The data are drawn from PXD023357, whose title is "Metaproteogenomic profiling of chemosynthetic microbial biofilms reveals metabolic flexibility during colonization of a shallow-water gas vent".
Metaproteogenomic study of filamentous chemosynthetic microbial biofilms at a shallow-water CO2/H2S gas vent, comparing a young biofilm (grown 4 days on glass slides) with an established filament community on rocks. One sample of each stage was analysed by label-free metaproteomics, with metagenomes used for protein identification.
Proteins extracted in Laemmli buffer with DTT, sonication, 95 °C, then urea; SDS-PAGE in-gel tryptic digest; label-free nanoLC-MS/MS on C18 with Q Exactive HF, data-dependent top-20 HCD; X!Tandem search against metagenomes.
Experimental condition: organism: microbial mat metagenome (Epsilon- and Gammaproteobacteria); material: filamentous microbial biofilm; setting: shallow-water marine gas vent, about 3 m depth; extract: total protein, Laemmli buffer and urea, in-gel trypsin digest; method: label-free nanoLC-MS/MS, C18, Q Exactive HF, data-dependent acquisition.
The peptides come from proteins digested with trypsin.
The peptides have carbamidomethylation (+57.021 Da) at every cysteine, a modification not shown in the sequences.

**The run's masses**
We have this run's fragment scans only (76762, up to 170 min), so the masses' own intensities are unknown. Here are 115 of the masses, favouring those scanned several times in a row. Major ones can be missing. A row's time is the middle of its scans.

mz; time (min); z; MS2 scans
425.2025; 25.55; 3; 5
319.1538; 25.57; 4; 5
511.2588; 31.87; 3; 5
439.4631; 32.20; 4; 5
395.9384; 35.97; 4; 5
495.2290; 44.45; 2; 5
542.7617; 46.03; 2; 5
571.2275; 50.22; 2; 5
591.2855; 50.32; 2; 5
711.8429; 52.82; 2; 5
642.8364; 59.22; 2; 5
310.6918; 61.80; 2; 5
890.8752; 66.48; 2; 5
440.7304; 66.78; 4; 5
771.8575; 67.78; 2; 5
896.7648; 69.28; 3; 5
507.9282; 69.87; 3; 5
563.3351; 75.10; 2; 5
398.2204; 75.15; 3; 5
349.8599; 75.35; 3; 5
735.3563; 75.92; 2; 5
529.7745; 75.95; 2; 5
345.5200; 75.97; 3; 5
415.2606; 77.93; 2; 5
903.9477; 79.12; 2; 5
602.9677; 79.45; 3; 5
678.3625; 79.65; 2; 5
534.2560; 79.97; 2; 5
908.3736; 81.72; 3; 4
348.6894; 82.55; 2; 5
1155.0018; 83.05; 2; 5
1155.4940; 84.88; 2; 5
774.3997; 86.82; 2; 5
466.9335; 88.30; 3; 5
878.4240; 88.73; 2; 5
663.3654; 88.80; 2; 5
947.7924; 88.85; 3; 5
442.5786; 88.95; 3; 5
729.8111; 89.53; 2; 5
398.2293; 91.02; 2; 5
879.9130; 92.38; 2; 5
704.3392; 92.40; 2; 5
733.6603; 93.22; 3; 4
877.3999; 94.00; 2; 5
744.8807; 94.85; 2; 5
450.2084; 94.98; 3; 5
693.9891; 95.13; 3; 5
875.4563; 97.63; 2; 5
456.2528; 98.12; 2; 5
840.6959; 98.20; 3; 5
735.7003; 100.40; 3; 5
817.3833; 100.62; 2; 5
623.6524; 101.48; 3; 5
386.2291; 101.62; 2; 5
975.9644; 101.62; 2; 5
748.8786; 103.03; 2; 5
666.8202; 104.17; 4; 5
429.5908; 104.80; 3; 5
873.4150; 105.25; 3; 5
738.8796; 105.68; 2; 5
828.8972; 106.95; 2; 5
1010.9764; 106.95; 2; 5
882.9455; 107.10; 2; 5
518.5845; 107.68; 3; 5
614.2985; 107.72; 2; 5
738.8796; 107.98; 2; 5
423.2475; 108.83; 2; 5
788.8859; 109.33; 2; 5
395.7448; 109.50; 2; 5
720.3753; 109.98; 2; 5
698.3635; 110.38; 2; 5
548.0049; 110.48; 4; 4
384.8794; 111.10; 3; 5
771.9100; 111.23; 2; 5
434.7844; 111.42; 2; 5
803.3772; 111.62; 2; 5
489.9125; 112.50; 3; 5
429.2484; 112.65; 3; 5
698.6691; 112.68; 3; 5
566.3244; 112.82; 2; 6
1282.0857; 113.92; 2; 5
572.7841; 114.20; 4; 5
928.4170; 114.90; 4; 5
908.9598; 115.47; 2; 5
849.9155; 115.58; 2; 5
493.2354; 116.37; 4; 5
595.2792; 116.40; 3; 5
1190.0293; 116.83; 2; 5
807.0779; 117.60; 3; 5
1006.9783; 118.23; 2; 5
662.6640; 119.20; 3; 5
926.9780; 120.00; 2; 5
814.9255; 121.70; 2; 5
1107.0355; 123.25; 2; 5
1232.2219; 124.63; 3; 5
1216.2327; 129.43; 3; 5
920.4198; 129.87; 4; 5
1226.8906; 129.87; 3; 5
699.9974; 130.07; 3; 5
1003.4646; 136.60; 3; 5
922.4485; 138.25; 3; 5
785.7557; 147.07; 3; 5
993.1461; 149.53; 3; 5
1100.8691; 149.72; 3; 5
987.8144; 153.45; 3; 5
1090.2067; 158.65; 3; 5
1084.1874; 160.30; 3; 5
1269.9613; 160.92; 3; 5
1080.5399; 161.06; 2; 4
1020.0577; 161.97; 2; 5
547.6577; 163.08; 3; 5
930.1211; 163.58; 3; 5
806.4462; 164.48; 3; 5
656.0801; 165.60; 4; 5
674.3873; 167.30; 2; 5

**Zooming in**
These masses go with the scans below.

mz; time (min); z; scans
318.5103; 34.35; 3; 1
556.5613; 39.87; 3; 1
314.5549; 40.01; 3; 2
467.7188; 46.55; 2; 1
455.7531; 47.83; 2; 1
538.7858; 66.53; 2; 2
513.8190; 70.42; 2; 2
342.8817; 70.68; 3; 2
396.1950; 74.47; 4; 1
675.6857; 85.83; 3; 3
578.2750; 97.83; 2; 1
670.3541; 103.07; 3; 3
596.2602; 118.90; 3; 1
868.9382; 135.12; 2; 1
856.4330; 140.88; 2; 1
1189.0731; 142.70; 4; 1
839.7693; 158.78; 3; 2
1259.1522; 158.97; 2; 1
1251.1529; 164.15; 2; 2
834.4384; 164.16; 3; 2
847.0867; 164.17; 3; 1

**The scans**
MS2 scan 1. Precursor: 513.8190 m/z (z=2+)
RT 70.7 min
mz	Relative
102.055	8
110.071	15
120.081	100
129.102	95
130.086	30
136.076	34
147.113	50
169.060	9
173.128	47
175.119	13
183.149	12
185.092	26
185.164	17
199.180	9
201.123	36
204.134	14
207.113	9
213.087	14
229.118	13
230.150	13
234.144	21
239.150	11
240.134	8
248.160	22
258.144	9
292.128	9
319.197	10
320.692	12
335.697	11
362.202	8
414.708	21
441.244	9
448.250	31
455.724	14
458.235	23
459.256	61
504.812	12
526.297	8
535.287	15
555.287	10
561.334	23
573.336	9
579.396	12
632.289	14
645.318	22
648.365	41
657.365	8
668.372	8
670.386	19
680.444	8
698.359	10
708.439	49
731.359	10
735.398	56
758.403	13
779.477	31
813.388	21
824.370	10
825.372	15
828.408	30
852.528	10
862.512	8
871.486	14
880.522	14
Proposed peptide: VRLPLEATK, firm
Ions assigned:
102.055: imm(E)
129.102: y1-H2O
130.086: y1-NH3
147.113: y1
230.150: y2-H2O
239.150: b2-NH3
248.160: y2
319.197: y3
504.812: parent-H2O 2+
579.396: b5
680.444: a6
708.439: b6
779.477: b7
852.528: a8
862.512: b8-H2O
880.522: b8

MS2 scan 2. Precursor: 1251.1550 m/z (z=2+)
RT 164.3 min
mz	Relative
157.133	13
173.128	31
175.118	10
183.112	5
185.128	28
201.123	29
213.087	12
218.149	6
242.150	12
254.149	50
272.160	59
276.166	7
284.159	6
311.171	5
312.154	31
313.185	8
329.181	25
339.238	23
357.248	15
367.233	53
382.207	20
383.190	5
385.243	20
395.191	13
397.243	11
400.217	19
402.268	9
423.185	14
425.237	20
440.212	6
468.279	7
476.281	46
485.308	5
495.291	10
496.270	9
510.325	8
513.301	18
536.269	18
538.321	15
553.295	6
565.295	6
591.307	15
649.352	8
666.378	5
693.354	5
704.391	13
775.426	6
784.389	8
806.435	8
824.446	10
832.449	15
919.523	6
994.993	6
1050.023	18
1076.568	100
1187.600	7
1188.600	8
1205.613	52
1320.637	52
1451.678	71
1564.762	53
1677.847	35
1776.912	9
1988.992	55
Proposed peptide: ALSINPEVLLMDEPFGALDSLTR, firm
Ions assigned:
157.133: a2
173.128: internal LS-CO
175.118: y1
183.112: internal LS-H2O
185.128: b2
201.123: internal LS
242.150: internal GAL
254.149: b3-H2O
272.160: b3
276.166: y2
357.248: a4
367.233: b4-H2O
385.243: b4
440.212: internal NPEV
476.281: y4
591.307: y5
704.391: y6
775.426: y7
806.435: b8-H2O
824.446: b8
832.449: y8
919.523: b9-H2O
1050.023: y19-H2O 2+
1076.568: y10
1187.600: y11-H2O
1188.600: y11-H2O 13C
1205.613: y11
1320.637: y12
1451.678: y13
1564.762: y14
1677.847: y15
1776.912: y16

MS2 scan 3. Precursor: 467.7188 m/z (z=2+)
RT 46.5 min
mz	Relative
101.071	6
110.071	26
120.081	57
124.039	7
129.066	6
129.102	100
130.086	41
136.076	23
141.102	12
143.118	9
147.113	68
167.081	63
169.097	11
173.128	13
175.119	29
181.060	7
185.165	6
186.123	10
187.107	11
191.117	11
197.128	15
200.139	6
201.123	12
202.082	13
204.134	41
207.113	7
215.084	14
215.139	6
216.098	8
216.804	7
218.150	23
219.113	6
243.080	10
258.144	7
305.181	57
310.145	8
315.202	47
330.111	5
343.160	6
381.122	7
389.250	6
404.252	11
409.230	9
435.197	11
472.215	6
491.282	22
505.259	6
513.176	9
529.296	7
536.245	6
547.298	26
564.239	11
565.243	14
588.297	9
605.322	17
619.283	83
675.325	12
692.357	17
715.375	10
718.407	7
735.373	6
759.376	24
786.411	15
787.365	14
Proposed peptide: (pyro)-QMSNSVTGK, firm
Ions assigned:
101.071: imm(Q)
129.102: y1-H2O
130.086: y1-NH3
147.113: y1
186.123: y2-H2O
187.107: y2-NH3
204.134: y2
215.084: a2
243.080: b2
258.144: internal VTG
305.181: y3
330.111: b3
404.252: y4
491.282: y5
513.176: b5-H2O
588.297: y6-NH3
605.322: y6
675.325: y7-NH3
692.357: y7

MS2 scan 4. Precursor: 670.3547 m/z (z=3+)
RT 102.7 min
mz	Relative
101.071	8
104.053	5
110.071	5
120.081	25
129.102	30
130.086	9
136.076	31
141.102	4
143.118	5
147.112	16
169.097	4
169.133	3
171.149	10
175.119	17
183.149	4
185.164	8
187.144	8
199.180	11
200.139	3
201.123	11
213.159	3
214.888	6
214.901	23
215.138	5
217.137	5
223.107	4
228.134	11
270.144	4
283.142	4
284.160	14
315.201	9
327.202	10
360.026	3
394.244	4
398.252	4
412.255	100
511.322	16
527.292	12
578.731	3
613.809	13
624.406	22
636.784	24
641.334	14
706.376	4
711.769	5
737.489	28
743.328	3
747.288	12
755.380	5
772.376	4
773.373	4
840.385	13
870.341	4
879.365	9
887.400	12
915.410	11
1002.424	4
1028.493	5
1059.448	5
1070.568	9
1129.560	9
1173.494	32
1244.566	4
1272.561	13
Proposed peptide: none found

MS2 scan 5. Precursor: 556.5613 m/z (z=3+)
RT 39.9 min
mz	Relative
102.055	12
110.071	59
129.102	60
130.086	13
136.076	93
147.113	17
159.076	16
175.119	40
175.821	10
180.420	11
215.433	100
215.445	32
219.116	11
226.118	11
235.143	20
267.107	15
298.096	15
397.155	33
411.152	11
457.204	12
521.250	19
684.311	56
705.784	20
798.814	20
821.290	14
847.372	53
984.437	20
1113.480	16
Proposed peptide: AGECHEHYYSQMR, firm
Ions assigned:
102.055: imm(E)
110.071: imm(H)
136.076: imm(Y)
175.119: y1
267.107: internal HE
298.096: internal CH
411.152: b7 2+
521.250: y4
684.311: y5
705.784: y10 2+
798.814: y12 2+
821.290: b7
847.372: y6
984.437: y7
1113.480: y8

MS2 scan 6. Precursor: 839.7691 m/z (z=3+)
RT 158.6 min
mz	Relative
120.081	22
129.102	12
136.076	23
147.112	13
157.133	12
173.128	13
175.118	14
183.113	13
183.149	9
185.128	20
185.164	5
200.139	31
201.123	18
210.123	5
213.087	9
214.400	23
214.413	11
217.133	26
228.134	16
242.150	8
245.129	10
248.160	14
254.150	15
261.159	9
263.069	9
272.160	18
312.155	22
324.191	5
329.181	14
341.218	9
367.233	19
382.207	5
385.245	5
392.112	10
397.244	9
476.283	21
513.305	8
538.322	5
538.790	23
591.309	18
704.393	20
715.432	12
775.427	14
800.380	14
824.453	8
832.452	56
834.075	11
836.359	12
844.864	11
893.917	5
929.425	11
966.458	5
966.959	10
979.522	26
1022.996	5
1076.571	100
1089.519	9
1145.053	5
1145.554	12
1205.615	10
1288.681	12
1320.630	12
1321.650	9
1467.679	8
Relative to scan 2, the neutral mass is about 15.99 Da heavier. The peaks in common include scan 2's y4, y5, y6, y7, y8, y10, y11 and y12. Moved by the same mass: scan 2's y13 to 1467.679.
Proposed peptide: ALSINPEVLLM(ox)DEPFGALDSLTR, firm
Ions assigned:
120.081: imm(F)
157.133: a2
173.128: internal LS-CO
175.118: y1
183.113: internal LS-H2O
185.128: b2
200.139: internal IN-CO
201.123: internal LS
217.133: internal PF-CO
228.134: internal IN
242.150: internal GAL
245.129: internal PF
254.150: b3-H2O
263.069: internal M(ox)D
272.160: b3
367.233: b4-H2O
385.245: b4
392.112: internal M(ox)DE
476.283: y4
538.790: y10 2+
591.309: y5
704.393: y6
775.427: y7
824.453: b8
832.452: y8
979.522: y9
1076.571: y10
1205.615: y11
1320.630: y12
1467.679: y13

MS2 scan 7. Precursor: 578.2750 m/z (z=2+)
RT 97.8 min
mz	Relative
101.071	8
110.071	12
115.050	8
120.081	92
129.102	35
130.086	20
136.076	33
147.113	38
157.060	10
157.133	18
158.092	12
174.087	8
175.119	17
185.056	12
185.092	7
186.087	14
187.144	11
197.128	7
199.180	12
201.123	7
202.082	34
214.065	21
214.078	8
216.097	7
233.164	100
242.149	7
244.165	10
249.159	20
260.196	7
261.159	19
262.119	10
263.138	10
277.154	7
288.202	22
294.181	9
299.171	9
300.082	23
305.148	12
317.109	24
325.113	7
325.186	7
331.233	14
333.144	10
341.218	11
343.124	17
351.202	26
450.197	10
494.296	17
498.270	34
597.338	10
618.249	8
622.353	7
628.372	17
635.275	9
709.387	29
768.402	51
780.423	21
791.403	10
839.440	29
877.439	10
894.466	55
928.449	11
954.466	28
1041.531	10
Proposed peptide: SNDAGNVFGFK, firm
Ions assigned:
120.081: imm(F)
129.102: y1-H2O
130.086: y1-NH3
147.113: y1
174.087: a2
185.056: b2-NH3
202.082: b2
277.154: y2-NH3
294.181: y2
299.171: y5 2+
300.082: b3-NH3
317.109: b3
351.202: y3
498.270: y4
597.338: y5
768.402: y7
839.440: y8
954.466: y9

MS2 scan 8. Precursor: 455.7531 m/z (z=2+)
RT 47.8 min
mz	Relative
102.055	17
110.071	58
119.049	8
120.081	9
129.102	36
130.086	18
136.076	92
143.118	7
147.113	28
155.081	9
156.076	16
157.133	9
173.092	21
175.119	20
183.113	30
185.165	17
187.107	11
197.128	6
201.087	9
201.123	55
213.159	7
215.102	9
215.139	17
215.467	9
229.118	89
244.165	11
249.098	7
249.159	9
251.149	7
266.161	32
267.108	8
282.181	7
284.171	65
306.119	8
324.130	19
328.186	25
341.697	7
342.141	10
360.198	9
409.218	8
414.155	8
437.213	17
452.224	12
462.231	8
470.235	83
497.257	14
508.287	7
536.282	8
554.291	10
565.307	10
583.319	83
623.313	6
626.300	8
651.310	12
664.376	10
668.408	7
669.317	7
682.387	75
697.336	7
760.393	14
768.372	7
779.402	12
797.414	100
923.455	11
Proposed peptide: IDVIGEHK, good
Ions assigned:
102.055: imm(E)
110.071: imm(H)
129.102: y1-H2O
130.086: y1-NH3
147.113: y1
185.165: internal VI-CO
187.107: internal DV-CO
201.123: a2
213.159: internal VI
215.102: internal DV
229.118: b2
249.098: internal EH-H2O
266.161: y2-H2O
267.108: internal EH
284.171: y2
306.119: internal GEH-H2O
324.130: internal GEH
328.186: b3
341.697: y6 2+
437.213: internal IGEH
452.224: y4-H2O
470.235: y4
565.307: y5-H2O
583.319: y5
664.376: y6-H2O
682.387: y6
779.402: y7-H2O
797.414: y7

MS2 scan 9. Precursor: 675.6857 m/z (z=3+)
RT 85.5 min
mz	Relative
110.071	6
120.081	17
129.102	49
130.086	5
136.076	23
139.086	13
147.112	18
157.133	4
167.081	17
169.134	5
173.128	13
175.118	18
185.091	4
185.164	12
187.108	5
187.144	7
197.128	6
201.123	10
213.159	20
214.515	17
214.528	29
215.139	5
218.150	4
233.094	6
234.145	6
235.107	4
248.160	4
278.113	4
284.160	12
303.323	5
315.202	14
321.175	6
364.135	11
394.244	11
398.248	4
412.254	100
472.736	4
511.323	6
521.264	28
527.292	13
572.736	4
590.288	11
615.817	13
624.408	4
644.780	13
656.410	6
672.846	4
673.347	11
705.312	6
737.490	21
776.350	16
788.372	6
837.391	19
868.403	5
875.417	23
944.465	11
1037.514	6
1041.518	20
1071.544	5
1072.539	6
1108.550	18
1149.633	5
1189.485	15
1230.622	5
Proposed peptide: unknown

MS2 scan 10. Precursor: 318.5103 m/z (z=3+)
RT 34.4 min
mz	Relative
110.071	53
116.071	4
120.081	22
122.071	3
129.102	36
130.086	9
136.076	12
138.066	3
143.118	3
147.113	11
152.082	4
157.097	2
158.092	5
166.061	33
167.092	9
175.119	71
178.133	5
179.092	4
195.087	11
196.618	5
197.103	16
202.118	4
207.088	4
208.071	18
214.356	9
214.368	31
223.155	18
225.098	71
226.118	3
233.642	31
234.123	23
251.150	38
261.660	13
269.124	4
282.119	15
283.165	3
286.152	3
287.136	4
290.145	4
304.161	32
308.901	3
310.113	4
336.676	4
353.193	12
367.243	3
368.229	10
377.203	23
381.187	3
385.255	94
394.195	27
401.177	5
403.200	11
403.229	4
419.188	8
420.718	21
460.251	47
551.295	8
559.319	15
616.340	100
Proposed peptide: ISHGVGVER, firm
Ions assigned:
110.071: imm(H)
158.092: y1-NH3
175.119: y1
202.118: y3 2+
282.119: internal SHG
286.152: y2-H2O
287.136: y2-NH3
304.161: y2
377.203: y7 2+
381.187: internal SHGV
403.229: y3
420.718: y8 2+
460.251: y4
551.295: b6
559.319: y5
616.340: y6

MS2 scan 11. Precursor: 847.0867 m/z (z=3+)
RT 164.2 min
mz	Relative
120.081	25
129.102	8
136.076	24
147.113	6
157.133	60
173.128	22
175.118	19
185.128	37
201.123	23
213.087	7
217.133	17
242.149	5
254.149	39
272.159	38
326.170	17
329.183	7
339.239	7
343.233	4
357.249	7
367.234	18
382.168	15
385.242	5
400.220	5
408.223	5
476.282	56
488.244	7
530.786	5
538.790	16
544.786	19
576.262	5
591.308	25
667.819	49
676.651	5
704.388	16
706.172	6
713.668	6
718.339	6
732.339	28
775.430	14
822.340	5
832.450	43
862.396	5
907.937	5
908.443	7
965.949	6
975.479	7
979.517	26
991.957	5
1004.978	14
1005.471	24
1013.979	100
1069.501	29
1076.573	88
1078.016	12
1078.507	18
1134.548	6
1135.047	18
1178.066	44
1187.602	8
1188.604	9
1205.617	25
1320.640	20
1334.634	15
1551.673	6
Against scan 2, this peptide measures about 37.94 Da heavier. Shared peaks include that scan's y4, y5, y6, y7, y8, y10, y11 and y12. Moved by the same mass: scan 2's b8 to 862.396.
Proposed peptide: ALSINPEVLLMDEPFGALDSLTR and a calcium ion in place of two protons (+37.947 Da), position not fixed by the fragments, good
Ions assigned:
120.081: imm(F)
157.133: a2
173.128: internal LS-CO
175.118: y1
185.128: b2
201.123: internal LS
242.149: internal GAL
254.149: b3-H2O
272.159: b3
357.249: a4
367.234: b4-H2O
385.242: b4
476.282: y4
538.790: y10 2+
591.308: y5
704.388: y6
775.430: y7
832.450: y8
862.396: b8
975.479: b9
979.517: y9
1069.501: y19-NH3 2+
1076.573: y10
1134.548: y20 2+
1178.066: y21 2+
1187.602: y11-H2O
1188.604: y11-H2O 13C
1205.617: y11
1320.640: y12
1334.634: b12

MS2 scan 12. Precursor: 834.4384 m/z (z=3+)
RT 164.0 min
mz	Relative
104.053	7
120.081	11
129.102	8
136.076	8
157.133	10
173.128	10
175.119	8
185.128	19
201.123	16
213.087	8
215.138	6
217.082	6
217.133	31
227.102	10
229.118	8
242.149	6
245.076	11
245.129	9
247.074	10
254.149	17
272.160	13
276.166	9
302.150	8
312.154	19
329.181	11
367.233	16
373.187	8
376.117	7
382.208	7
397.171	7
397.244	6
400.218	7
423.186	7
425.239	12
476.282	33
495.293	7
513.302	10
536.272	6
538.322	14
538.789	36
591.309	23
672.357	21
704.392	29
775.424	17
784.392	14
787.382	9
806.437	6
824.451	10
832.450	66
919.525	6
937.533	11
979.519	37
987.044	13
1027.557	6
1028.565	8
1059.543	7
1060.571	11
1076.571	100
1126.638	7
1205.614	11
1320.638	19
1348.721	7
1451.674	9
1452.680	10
Same neutral mass as scan 2, at another charge and at about the same time. Shared peaks include scan 2's y5, y6, y7, y8, y10, y11, y12 and y13.
Proposed peptide: ALSINPEVLLMDEPFGALDSLTR, firm
Ions assigned:
104.053: imm(M)
120.081: imm(F)
157.133: a2
173.128: internal LS-CO
175.119: y1
185.128: b2
201.123: internal LS
215.138: internal LT
217.082: internal DE-CO
217.133: internal PF-CO
227.102: internal PE
229.118: internal EV
242.149: internal GAL
245.076: internal DE
245.129: internal PF
247.074: internal MD
254.149: b3-H2O
272.160: b3
276.166: y2
302.150: internal PFG
367.233: b4-H2O
373.187: internal PFGA
376.117: internal MDE
476.282: y4
538.789: y10 2+
591.309: y5
704.392: y6
775.424: y7
806.437: b8-H2O
824.451: b8
832.450: y8
919.525: b9-H2O
937.533: b9
979.519: y9
1059.543: y10-NH3
1076.571: y10
1205.614: y11
1320.638: y12
1451.674: y13
1452.680: y13 13C

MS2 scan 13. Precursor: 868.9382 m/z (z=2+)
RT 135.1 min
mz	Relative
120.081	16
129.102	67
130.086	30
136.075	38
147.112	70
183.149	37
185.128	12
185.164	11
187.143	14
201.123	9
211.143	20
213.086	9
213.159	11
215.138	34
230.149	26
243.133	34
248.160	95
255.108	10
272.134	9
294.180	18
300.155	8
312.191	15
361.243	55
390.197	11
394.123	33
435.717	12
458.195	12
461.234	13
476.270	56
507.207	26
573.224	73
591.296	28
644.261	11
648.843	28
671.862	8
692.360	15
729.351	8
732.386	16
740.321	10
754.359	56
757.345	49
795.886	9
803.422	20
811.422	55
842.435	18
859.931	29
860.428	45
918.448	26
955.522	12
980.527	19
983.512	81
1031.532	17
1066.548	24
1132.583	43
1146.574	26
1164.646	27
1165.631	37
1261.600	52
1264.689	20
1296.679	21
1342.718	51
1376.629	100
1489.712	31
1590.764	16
Proposed peptide: DRGEDALIIYDDLTK, firm
Ions assigned:
129.102: y1-H2O
130.086: y1-NH3
136.075: imm(Y)
147.112: y1
185.128: internal AL
187.143: internal LT-CO
215.138: internal LT
230.149: y2-H2O
248.160: y2
255.108: b2-NH3
272.134: b2
300.155: internal DAL
361.243: y3
394.123: internal YDD
435.717: b8 2+
458.195: b4
476.270: y4
507.207: internal IYDD
573.224: b5
591.296: y5
644.261: b6
729.351: a7
740.321: b7-NH3
754.359: y6
757.345: b7
795.886: b14 2+
811.422: y14 2+
859.931: parent-H2O 2+
860.428: parent-NH3 2+
955.522: a9
980.527: y8
983.512: b9
1146.574: b10
1164.646: y10
1261.600: b11
1376.629: b12
1489.712: b13
1590.764: b14

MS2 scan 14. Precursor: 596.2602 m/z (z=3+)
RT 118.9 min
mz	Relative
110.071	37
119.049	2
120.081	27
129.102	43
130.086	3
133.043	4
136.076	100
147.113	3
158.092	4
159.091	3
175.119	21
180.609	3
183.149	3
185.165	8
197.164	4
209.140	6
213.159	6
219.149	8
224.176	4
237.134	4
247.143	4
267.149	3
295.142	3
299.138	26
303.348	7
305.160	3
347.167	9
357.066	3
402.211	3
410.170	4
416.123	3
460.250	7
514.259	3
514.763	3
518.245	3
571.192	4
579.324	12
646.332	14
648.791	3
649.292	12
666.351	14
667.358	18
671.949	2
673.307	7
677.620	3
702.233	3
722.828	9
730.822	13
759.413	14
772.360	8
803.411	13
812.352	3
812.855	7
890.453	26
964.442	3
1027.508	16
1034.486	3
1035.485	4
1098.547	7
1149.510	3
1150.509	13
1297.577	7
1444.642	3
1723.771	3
Proposed peptide: YYDCSAHMLWIGDR, firm
Ions assigned:
110.071: imm(H)
133.043: imm(C(cam))
136.076: imm(Y)
158.092: y1-NH3
159.091: imm(W)
175.119: y1
299.138: a2
347.167: y3
460.250: y4
514.259: y8 2+
514.763: y8 2+ 13C
646.332: y5
673.307: y11 2+
730.822: y12 2+
759.413: y6
812.352: y13 2+
890.453: y7
1027.508: y8
1098.547: y9

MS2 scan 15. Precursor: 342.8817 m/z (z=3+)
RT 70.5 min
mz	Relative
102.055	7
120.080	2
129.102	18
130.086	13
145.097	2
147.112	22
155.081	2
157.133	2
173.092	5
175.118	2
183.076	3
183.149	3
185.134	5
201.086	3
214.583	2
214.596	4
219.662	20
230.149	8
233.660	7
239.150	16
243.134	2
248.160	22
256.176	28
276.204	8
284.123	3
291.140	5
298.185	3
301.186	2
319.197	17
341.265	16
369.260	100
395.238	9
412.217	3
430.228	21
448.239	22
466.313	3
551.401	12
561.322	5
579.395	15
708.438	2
Same neutral mass as scan 1, at another charge and at about the same time. Shared peaks include that scan's b5, b6, y1, y2 and y3.
Proposed peptide: VRLPLEATK, firm
Ions assigned:
102.055: imm(E)
120.080: b2-NH3 2+
129.102: y1-H2O
130.086: y1-NH3
145.097: internal AT-CO
147.112: y1
155.081: internal AT-H2O
173.092: internal AT
183.076: internal EA-H2O
185.134: b3 2+
201.086: internal EA
230.149: y2-H2O
233.660: b4 2+
239.150: b2-NH3
243.134: internal LE
248.160: y2
256.176: b2
301.186: y3-H2O
319.197: y3
341.265: a3
369.260: b3
430.228: y4-H2O
448.239: y4
466.313: b4
551.401: a5
561.322: y5
579.395: b5
708.438: b6

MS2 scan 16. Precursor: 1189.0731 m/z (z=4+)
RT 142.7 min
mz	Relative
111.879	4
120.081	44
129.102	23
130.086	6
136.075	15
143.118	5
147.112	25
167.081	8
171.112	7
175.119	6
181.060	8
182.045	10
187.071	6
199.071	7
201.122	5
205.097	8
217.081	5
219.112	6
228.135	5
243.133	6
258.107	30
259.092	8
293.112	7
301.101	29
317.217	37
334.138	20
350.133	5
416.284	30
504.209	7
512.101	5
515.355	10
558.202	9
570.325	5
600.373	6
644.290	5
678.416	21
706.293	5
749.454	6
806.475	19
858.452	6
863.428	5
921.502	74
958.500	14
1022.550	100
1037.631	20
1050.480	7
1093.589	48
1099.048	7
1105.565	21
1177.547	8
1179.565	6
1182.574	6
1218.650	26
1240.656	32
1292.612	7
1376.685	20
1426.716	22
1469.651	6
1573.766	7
Proposed peptide: unidentified

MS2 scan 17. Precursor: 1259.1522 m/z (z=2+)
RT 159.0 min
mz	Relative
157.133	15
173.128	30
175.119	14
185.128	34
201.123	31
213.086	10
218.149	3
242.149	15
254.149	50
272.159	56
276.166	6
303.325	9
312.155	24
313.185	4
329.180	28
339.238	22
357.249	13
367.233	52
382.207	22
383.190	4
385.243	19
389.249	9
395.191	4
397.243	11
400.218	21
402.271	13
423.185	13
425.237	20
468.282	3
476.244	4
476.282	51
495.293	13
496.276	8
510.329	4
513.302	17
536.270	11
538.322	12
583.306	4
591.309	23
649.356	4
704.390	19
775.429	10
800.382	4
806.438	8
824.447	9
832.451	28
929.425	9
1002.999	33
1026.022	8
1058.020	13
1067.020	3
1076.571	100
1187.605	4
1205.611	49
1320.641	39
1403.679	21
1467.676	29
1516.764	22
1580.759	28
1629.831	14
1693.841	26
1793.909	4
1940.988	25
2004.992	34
Same neutral mass as scan 6, at another charge and at about the same time. Shared peaks include that scan's y5, y6, y7, y8, y10, y11, y12 and y13.
Proposed peptide: ALSINPEVLLM(ox)DEPFGALDSLTR, firm
Ions assigned:
157.133: a2
173.128: internal LS-CO
175.119: y1
185.128: b2
201.123: internal LS
242.149: internal GAL
254.149: b3-H2O
272.159: b3
276.166: y2
357.249: a4
367.233: b4-H2O
385.243: b4
389.249: y3
476.282: y4
591.309: y5
704.390: y6
775.429: y7
806.438: b8-H2O
824.447: b8
832.451: y8
1058.020: y19-H2O 2+
1067.020: y19 2+
1076.571: y10
1187.605: y11-H2O
1205.611: y11
1320.641: y12
1403.679: y13-CH4SO
1467.676: y13
1516.764: y14-CH4SO
1580.759: y14
1693.841: y15

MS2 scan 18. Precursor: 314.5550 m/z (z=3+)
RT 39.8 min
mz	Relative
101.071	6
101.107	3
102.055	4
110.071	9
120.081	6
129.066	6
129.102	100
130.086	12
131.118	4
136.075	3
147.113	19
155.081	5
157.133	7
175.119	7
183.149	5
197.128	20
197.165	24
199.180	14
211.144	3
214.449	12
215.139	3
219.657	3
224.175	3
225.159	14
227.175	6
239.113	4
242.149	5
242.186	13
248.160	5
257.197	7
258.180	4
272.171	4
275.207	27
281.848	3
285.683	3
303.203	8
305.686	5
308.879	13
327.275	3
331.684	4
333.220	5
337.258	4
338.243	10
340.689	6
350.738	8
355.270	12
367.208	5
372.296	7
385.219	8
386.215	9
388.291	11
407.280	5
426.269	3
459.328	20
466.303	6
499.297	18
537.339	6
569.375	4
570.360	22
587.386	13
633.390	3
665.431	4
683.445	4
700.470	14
Proposed peptide: KILQAIKK, firm
Ions assigned:
101.071: imm(Q)
101.107: a1
129.102: y1-H2O
130.086: y1-NH3
147.113: y1
199.180: internal IL-CO
224.175: b2-H2O
225.159: b2-NH3
227.175: internal IL
242.149: internal LQ
242.186: b2
257.197: y2-H2O
258.180: y2-NH3
275.207: y2
285.683: y5-NH3 2+
308.879: parent-NH3 3+
327.275: a3
337.258: b3-H2O
338.243: b3-NH3
350.738: y6 2+
355.270: b3
388.291: y3
407.280: y7 2+
426.269: internal ILQA
459.328: y4
466.303: b4-NH3
537.339: b5-NH3
570.360: y5-NH3
587.386: y5
683.445: y6-NH3
700.470: y6

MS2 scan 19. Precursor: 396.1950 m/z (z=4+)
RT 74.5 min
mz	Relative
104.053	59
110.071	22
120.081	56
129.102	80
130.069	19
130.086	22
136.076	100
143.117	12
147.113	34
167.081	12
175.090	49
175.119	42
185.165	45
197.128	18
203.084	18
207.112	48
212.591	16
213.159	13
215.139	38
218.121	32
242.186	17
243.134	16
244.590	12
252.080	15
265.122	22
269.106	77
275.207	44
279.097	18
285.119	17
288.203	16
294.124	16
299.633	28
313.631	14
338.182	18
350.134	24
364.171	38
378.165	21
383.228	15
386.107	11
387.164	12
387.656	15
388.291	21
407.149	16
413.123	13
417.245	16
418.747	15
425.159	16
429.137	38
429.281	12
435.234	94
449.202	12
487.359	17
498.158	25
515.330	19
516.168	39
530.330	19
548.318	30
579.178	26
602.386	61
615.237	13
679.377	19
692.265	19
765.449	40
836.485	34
Proposed peptide: MHCSVMAYDVIKK, firm
Ions assigned:
104.053: imm(M)
110.071: imm(H)
129.102: y1-H2O
130.086: y1-NH3
136.076: imm(Y)
147.113: y1
269.106: b2
275.207: y2
350.134: internal AYD
378.165: internal YDV
383.228: y6 2+
388.291: y3
418.747: y7 2+
429.137: b3
449.202: internal AYDV
487.359: y4
498.158: b4-H2O
516.168: b4
602.386: y5
615.237: b5
765.449: y6
836.485: y7

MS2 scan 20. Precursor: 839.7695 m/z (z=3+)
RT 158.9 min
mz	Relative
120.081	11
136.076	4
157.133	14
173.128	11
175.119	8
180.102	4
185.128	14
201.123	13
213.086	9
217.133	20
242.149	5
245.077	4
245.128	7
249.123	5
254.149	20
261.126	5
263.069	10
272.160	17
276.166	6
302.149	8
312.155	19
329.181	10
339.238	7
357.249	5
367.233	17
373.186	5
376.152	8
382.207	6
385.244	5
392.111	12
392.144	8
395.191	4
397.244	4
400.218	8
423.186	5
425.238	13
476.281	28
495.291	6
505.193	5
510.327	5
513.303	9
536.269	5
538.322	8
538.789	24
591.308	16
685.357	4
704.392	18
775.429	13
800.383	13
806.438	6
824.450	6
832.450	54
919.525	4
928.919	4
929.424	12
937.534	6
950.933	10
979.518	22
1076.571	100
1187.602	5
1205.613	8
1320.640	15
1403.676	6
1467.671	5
The same precursor as scan 6 and at about the same time. Recurring here: that scan's y7, y8, y9, y10, y10 2+, y11, y12 and y13.
Proposed peptide: ALSINPEVLLM(ox)DEPFGALDSLTR, firm
Ions assigned:
120.081: imm(F)
157.133: a2
173.128: internal LS-CO
175.119: y1
185.128: b2
201.123: internal LS
217.133: internal PF-CO
242.149: internal GAL
245.077: internal DE
245.128: internal PF
254.149: b3-H2O
261.126: internal LM(ox)
263.069: internal M(ox)D
272.160: b3
276.166: y2
302.149: internal PFG
357.249: a4
367.233: b4-H2O
373.186: internal PFGA
376.152: internal LM(ox)D
385.244: b4
392.111: internal M(ox)DE
476.281: y4
505.193: internal LM(ox)DE
538.789: y10 2+
591.308: y5
704.392: y6
775.429: y7
806.438: b8-H2O
824.450: b8
832.450: y8
919.525: b9-H2O
937.534: b9
979.518: y9
1076.571: y10
1187.602: y11-H2O
1205.613: y11
1320.640: y12
1403.676: y13-CH4SO
1467.671: y13

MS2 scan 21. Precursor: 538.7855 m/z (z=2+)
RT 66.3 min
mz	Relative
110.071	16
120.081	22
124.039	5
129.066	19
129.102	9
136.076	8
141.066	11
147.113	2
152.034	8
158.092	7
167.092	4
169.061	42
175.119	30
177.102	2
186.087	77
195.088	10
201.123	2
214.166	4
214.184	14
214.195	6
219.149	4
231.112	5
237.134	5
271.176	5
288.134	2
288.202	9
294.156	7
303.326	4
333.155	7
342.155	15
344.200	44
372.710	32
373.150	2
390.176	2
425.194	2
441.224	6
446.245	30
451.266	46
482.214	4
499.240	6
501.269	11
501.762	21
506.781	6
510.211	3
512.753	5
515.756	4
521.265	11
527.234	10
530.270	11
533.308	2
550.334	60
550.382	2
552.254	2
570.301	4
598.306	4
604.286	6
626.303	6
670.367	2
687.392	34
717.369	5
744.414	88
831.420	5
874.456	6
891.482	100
Proposed peptide: GQFGHVYLR, firm
Ions assigned:
110.071: imm(H)
120.081: imm(F)
136.076: imm(Y)
158.092: a2
167.092: internal GH-CO
169.061: b2-NH3
175.119: y1
186.087: b2
195.088: internal GH
237.134: internal HV
271.176: y2-NH3
288.202: y2
294.156: internal GHV
333.155: b3
342.155: internal FGH
344.200: y5 2+
372.710: y6 2+
373.150: b4-NH3
390.176: b4
441.224: internal FGHV
446.245: y7 2+
451.266: y3
499.240: a5
501.762: y8-NH3 2+
510.211: b5-NH3
527.234: b5
530.270: parent-NH3 2+
533.308: y4-NH3
550.334: y4
598.306: a6
626.303: b6
670.367: y5-NH3
687.392: y5
744.414: y6
874.456: y7-NH3
891.482: y7

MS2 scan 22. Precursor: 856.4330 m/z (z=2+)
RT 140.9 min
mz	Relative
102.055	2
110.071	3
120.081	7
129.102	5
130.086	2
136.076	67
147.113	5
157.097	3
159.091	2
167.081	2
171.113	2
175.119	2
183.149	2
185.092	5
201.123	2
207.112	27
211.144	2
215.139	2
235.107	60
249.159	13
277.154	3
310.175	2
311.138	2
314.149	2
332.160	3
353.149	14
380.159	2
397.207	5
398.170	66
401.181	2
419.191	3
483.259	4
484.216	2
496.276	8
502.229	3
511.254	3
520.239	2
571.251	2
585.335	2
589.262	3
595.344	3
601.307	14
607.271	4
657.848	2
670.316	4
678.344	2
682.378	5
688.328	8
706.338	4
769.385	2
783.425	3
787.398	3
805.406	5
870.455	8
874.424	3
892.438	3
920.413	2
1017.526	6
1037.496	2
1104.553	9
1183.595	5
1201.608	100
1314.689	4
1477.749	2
Proposed peptide: SFYIPSFSTSVVSYK, firm
Ions assigned:
120.081: imm(F)
129.102: y1-H2O
130.086: y1-NH3
136.076: imm(Y)
147.113: y1
157.097: internal PS-CO
167.081: internal PS-H2O
183.149: internal IP-CO
185.092: internal PS
207.112: a2
211.144: internal IP
235.107: b2
249.159: internal YI-CO
277.154: internal YI
310.175: y2
311.138: internal FY
314.149: internal PSF-H2O
332.160: internal PSF
380.159: b3-H2O
397.207: y3
398.170: b3
419.191: internal PSFS
483.259: a4
496.276: y4
511.254: b4
520.239: internal PSFST
595.344: y5
601.307: y11 2+
607.271: internal PSFSTS
657.848: y12 2+
682.378: y6
783.425: y7
870.455: y8
1017.526: y9
1104.553: y10
1183.595: y11-H2O
1201.608: y11
1314.689: y12
1477.749: y13

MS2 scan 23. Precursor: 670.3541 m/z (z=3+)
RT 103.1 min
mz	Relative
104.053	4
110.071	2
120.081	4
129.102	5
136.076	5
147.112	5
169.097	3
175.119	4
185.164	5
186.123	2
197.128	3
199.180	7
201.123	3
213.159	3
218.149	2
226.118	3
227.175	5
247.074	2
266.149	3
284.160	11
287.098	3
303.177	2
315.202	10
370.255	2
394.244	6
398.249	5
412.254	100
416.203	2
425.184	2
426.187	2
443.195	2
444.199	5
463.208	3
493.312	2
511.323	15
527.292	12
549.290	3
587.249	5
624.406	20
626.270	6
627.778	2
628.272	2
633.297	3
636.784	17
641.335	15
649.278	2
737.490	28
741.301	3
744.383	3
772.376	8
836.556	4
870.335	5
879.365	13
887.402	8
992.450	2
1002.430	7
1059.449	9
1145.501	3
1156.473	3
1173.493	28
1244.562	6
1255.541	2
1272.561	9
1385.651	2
Proposed peptide: unidentified

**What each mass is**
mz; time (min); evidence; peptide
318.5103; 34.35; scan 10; ISHGVGVER
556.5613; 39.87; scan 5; AGECHEHYYSQMR
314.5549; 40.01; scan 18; KILQAIKK
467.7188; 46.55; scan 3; (pyro)-QMSNSVTGK
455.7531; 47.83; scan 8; IDVIGEHK
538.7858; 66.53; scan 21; GQFGHVYLR
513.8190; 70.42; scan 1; VRLPLEATK
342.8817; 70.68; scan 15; VRLPLEATK
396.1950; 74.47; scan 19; MHCSVMAYDVIKK
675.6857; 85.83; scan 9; unlabelled
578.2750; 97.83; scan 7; SNDAGNVFGFK
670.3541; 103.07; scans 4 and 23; unlabelled
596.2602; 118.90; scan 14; YYDCSAHMLWIGDR
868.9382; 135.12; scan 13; DRGEDALIIYDDLTK
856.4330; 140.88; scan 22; SFYIPSFSTSVVSYK
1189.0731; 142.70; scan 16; unlabelled
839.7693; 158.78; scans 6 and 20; ALSINPEVLLM(ox)DEPFGALDSLTR
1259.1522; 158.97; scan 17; ALSINPEVLLM(ox)DEPFGALDSLTR
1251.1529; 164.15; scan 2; ALSINPEVLLMDEPFGALDSLTR
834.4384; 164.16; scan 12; ALSINPEVLLMDEPFGALDSLTR
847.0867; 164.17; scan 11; ALSINPEVLLMDEPFGALDSLTR, carrying a calcium ion in place of two protons (+37.947 Da) at an undetermined site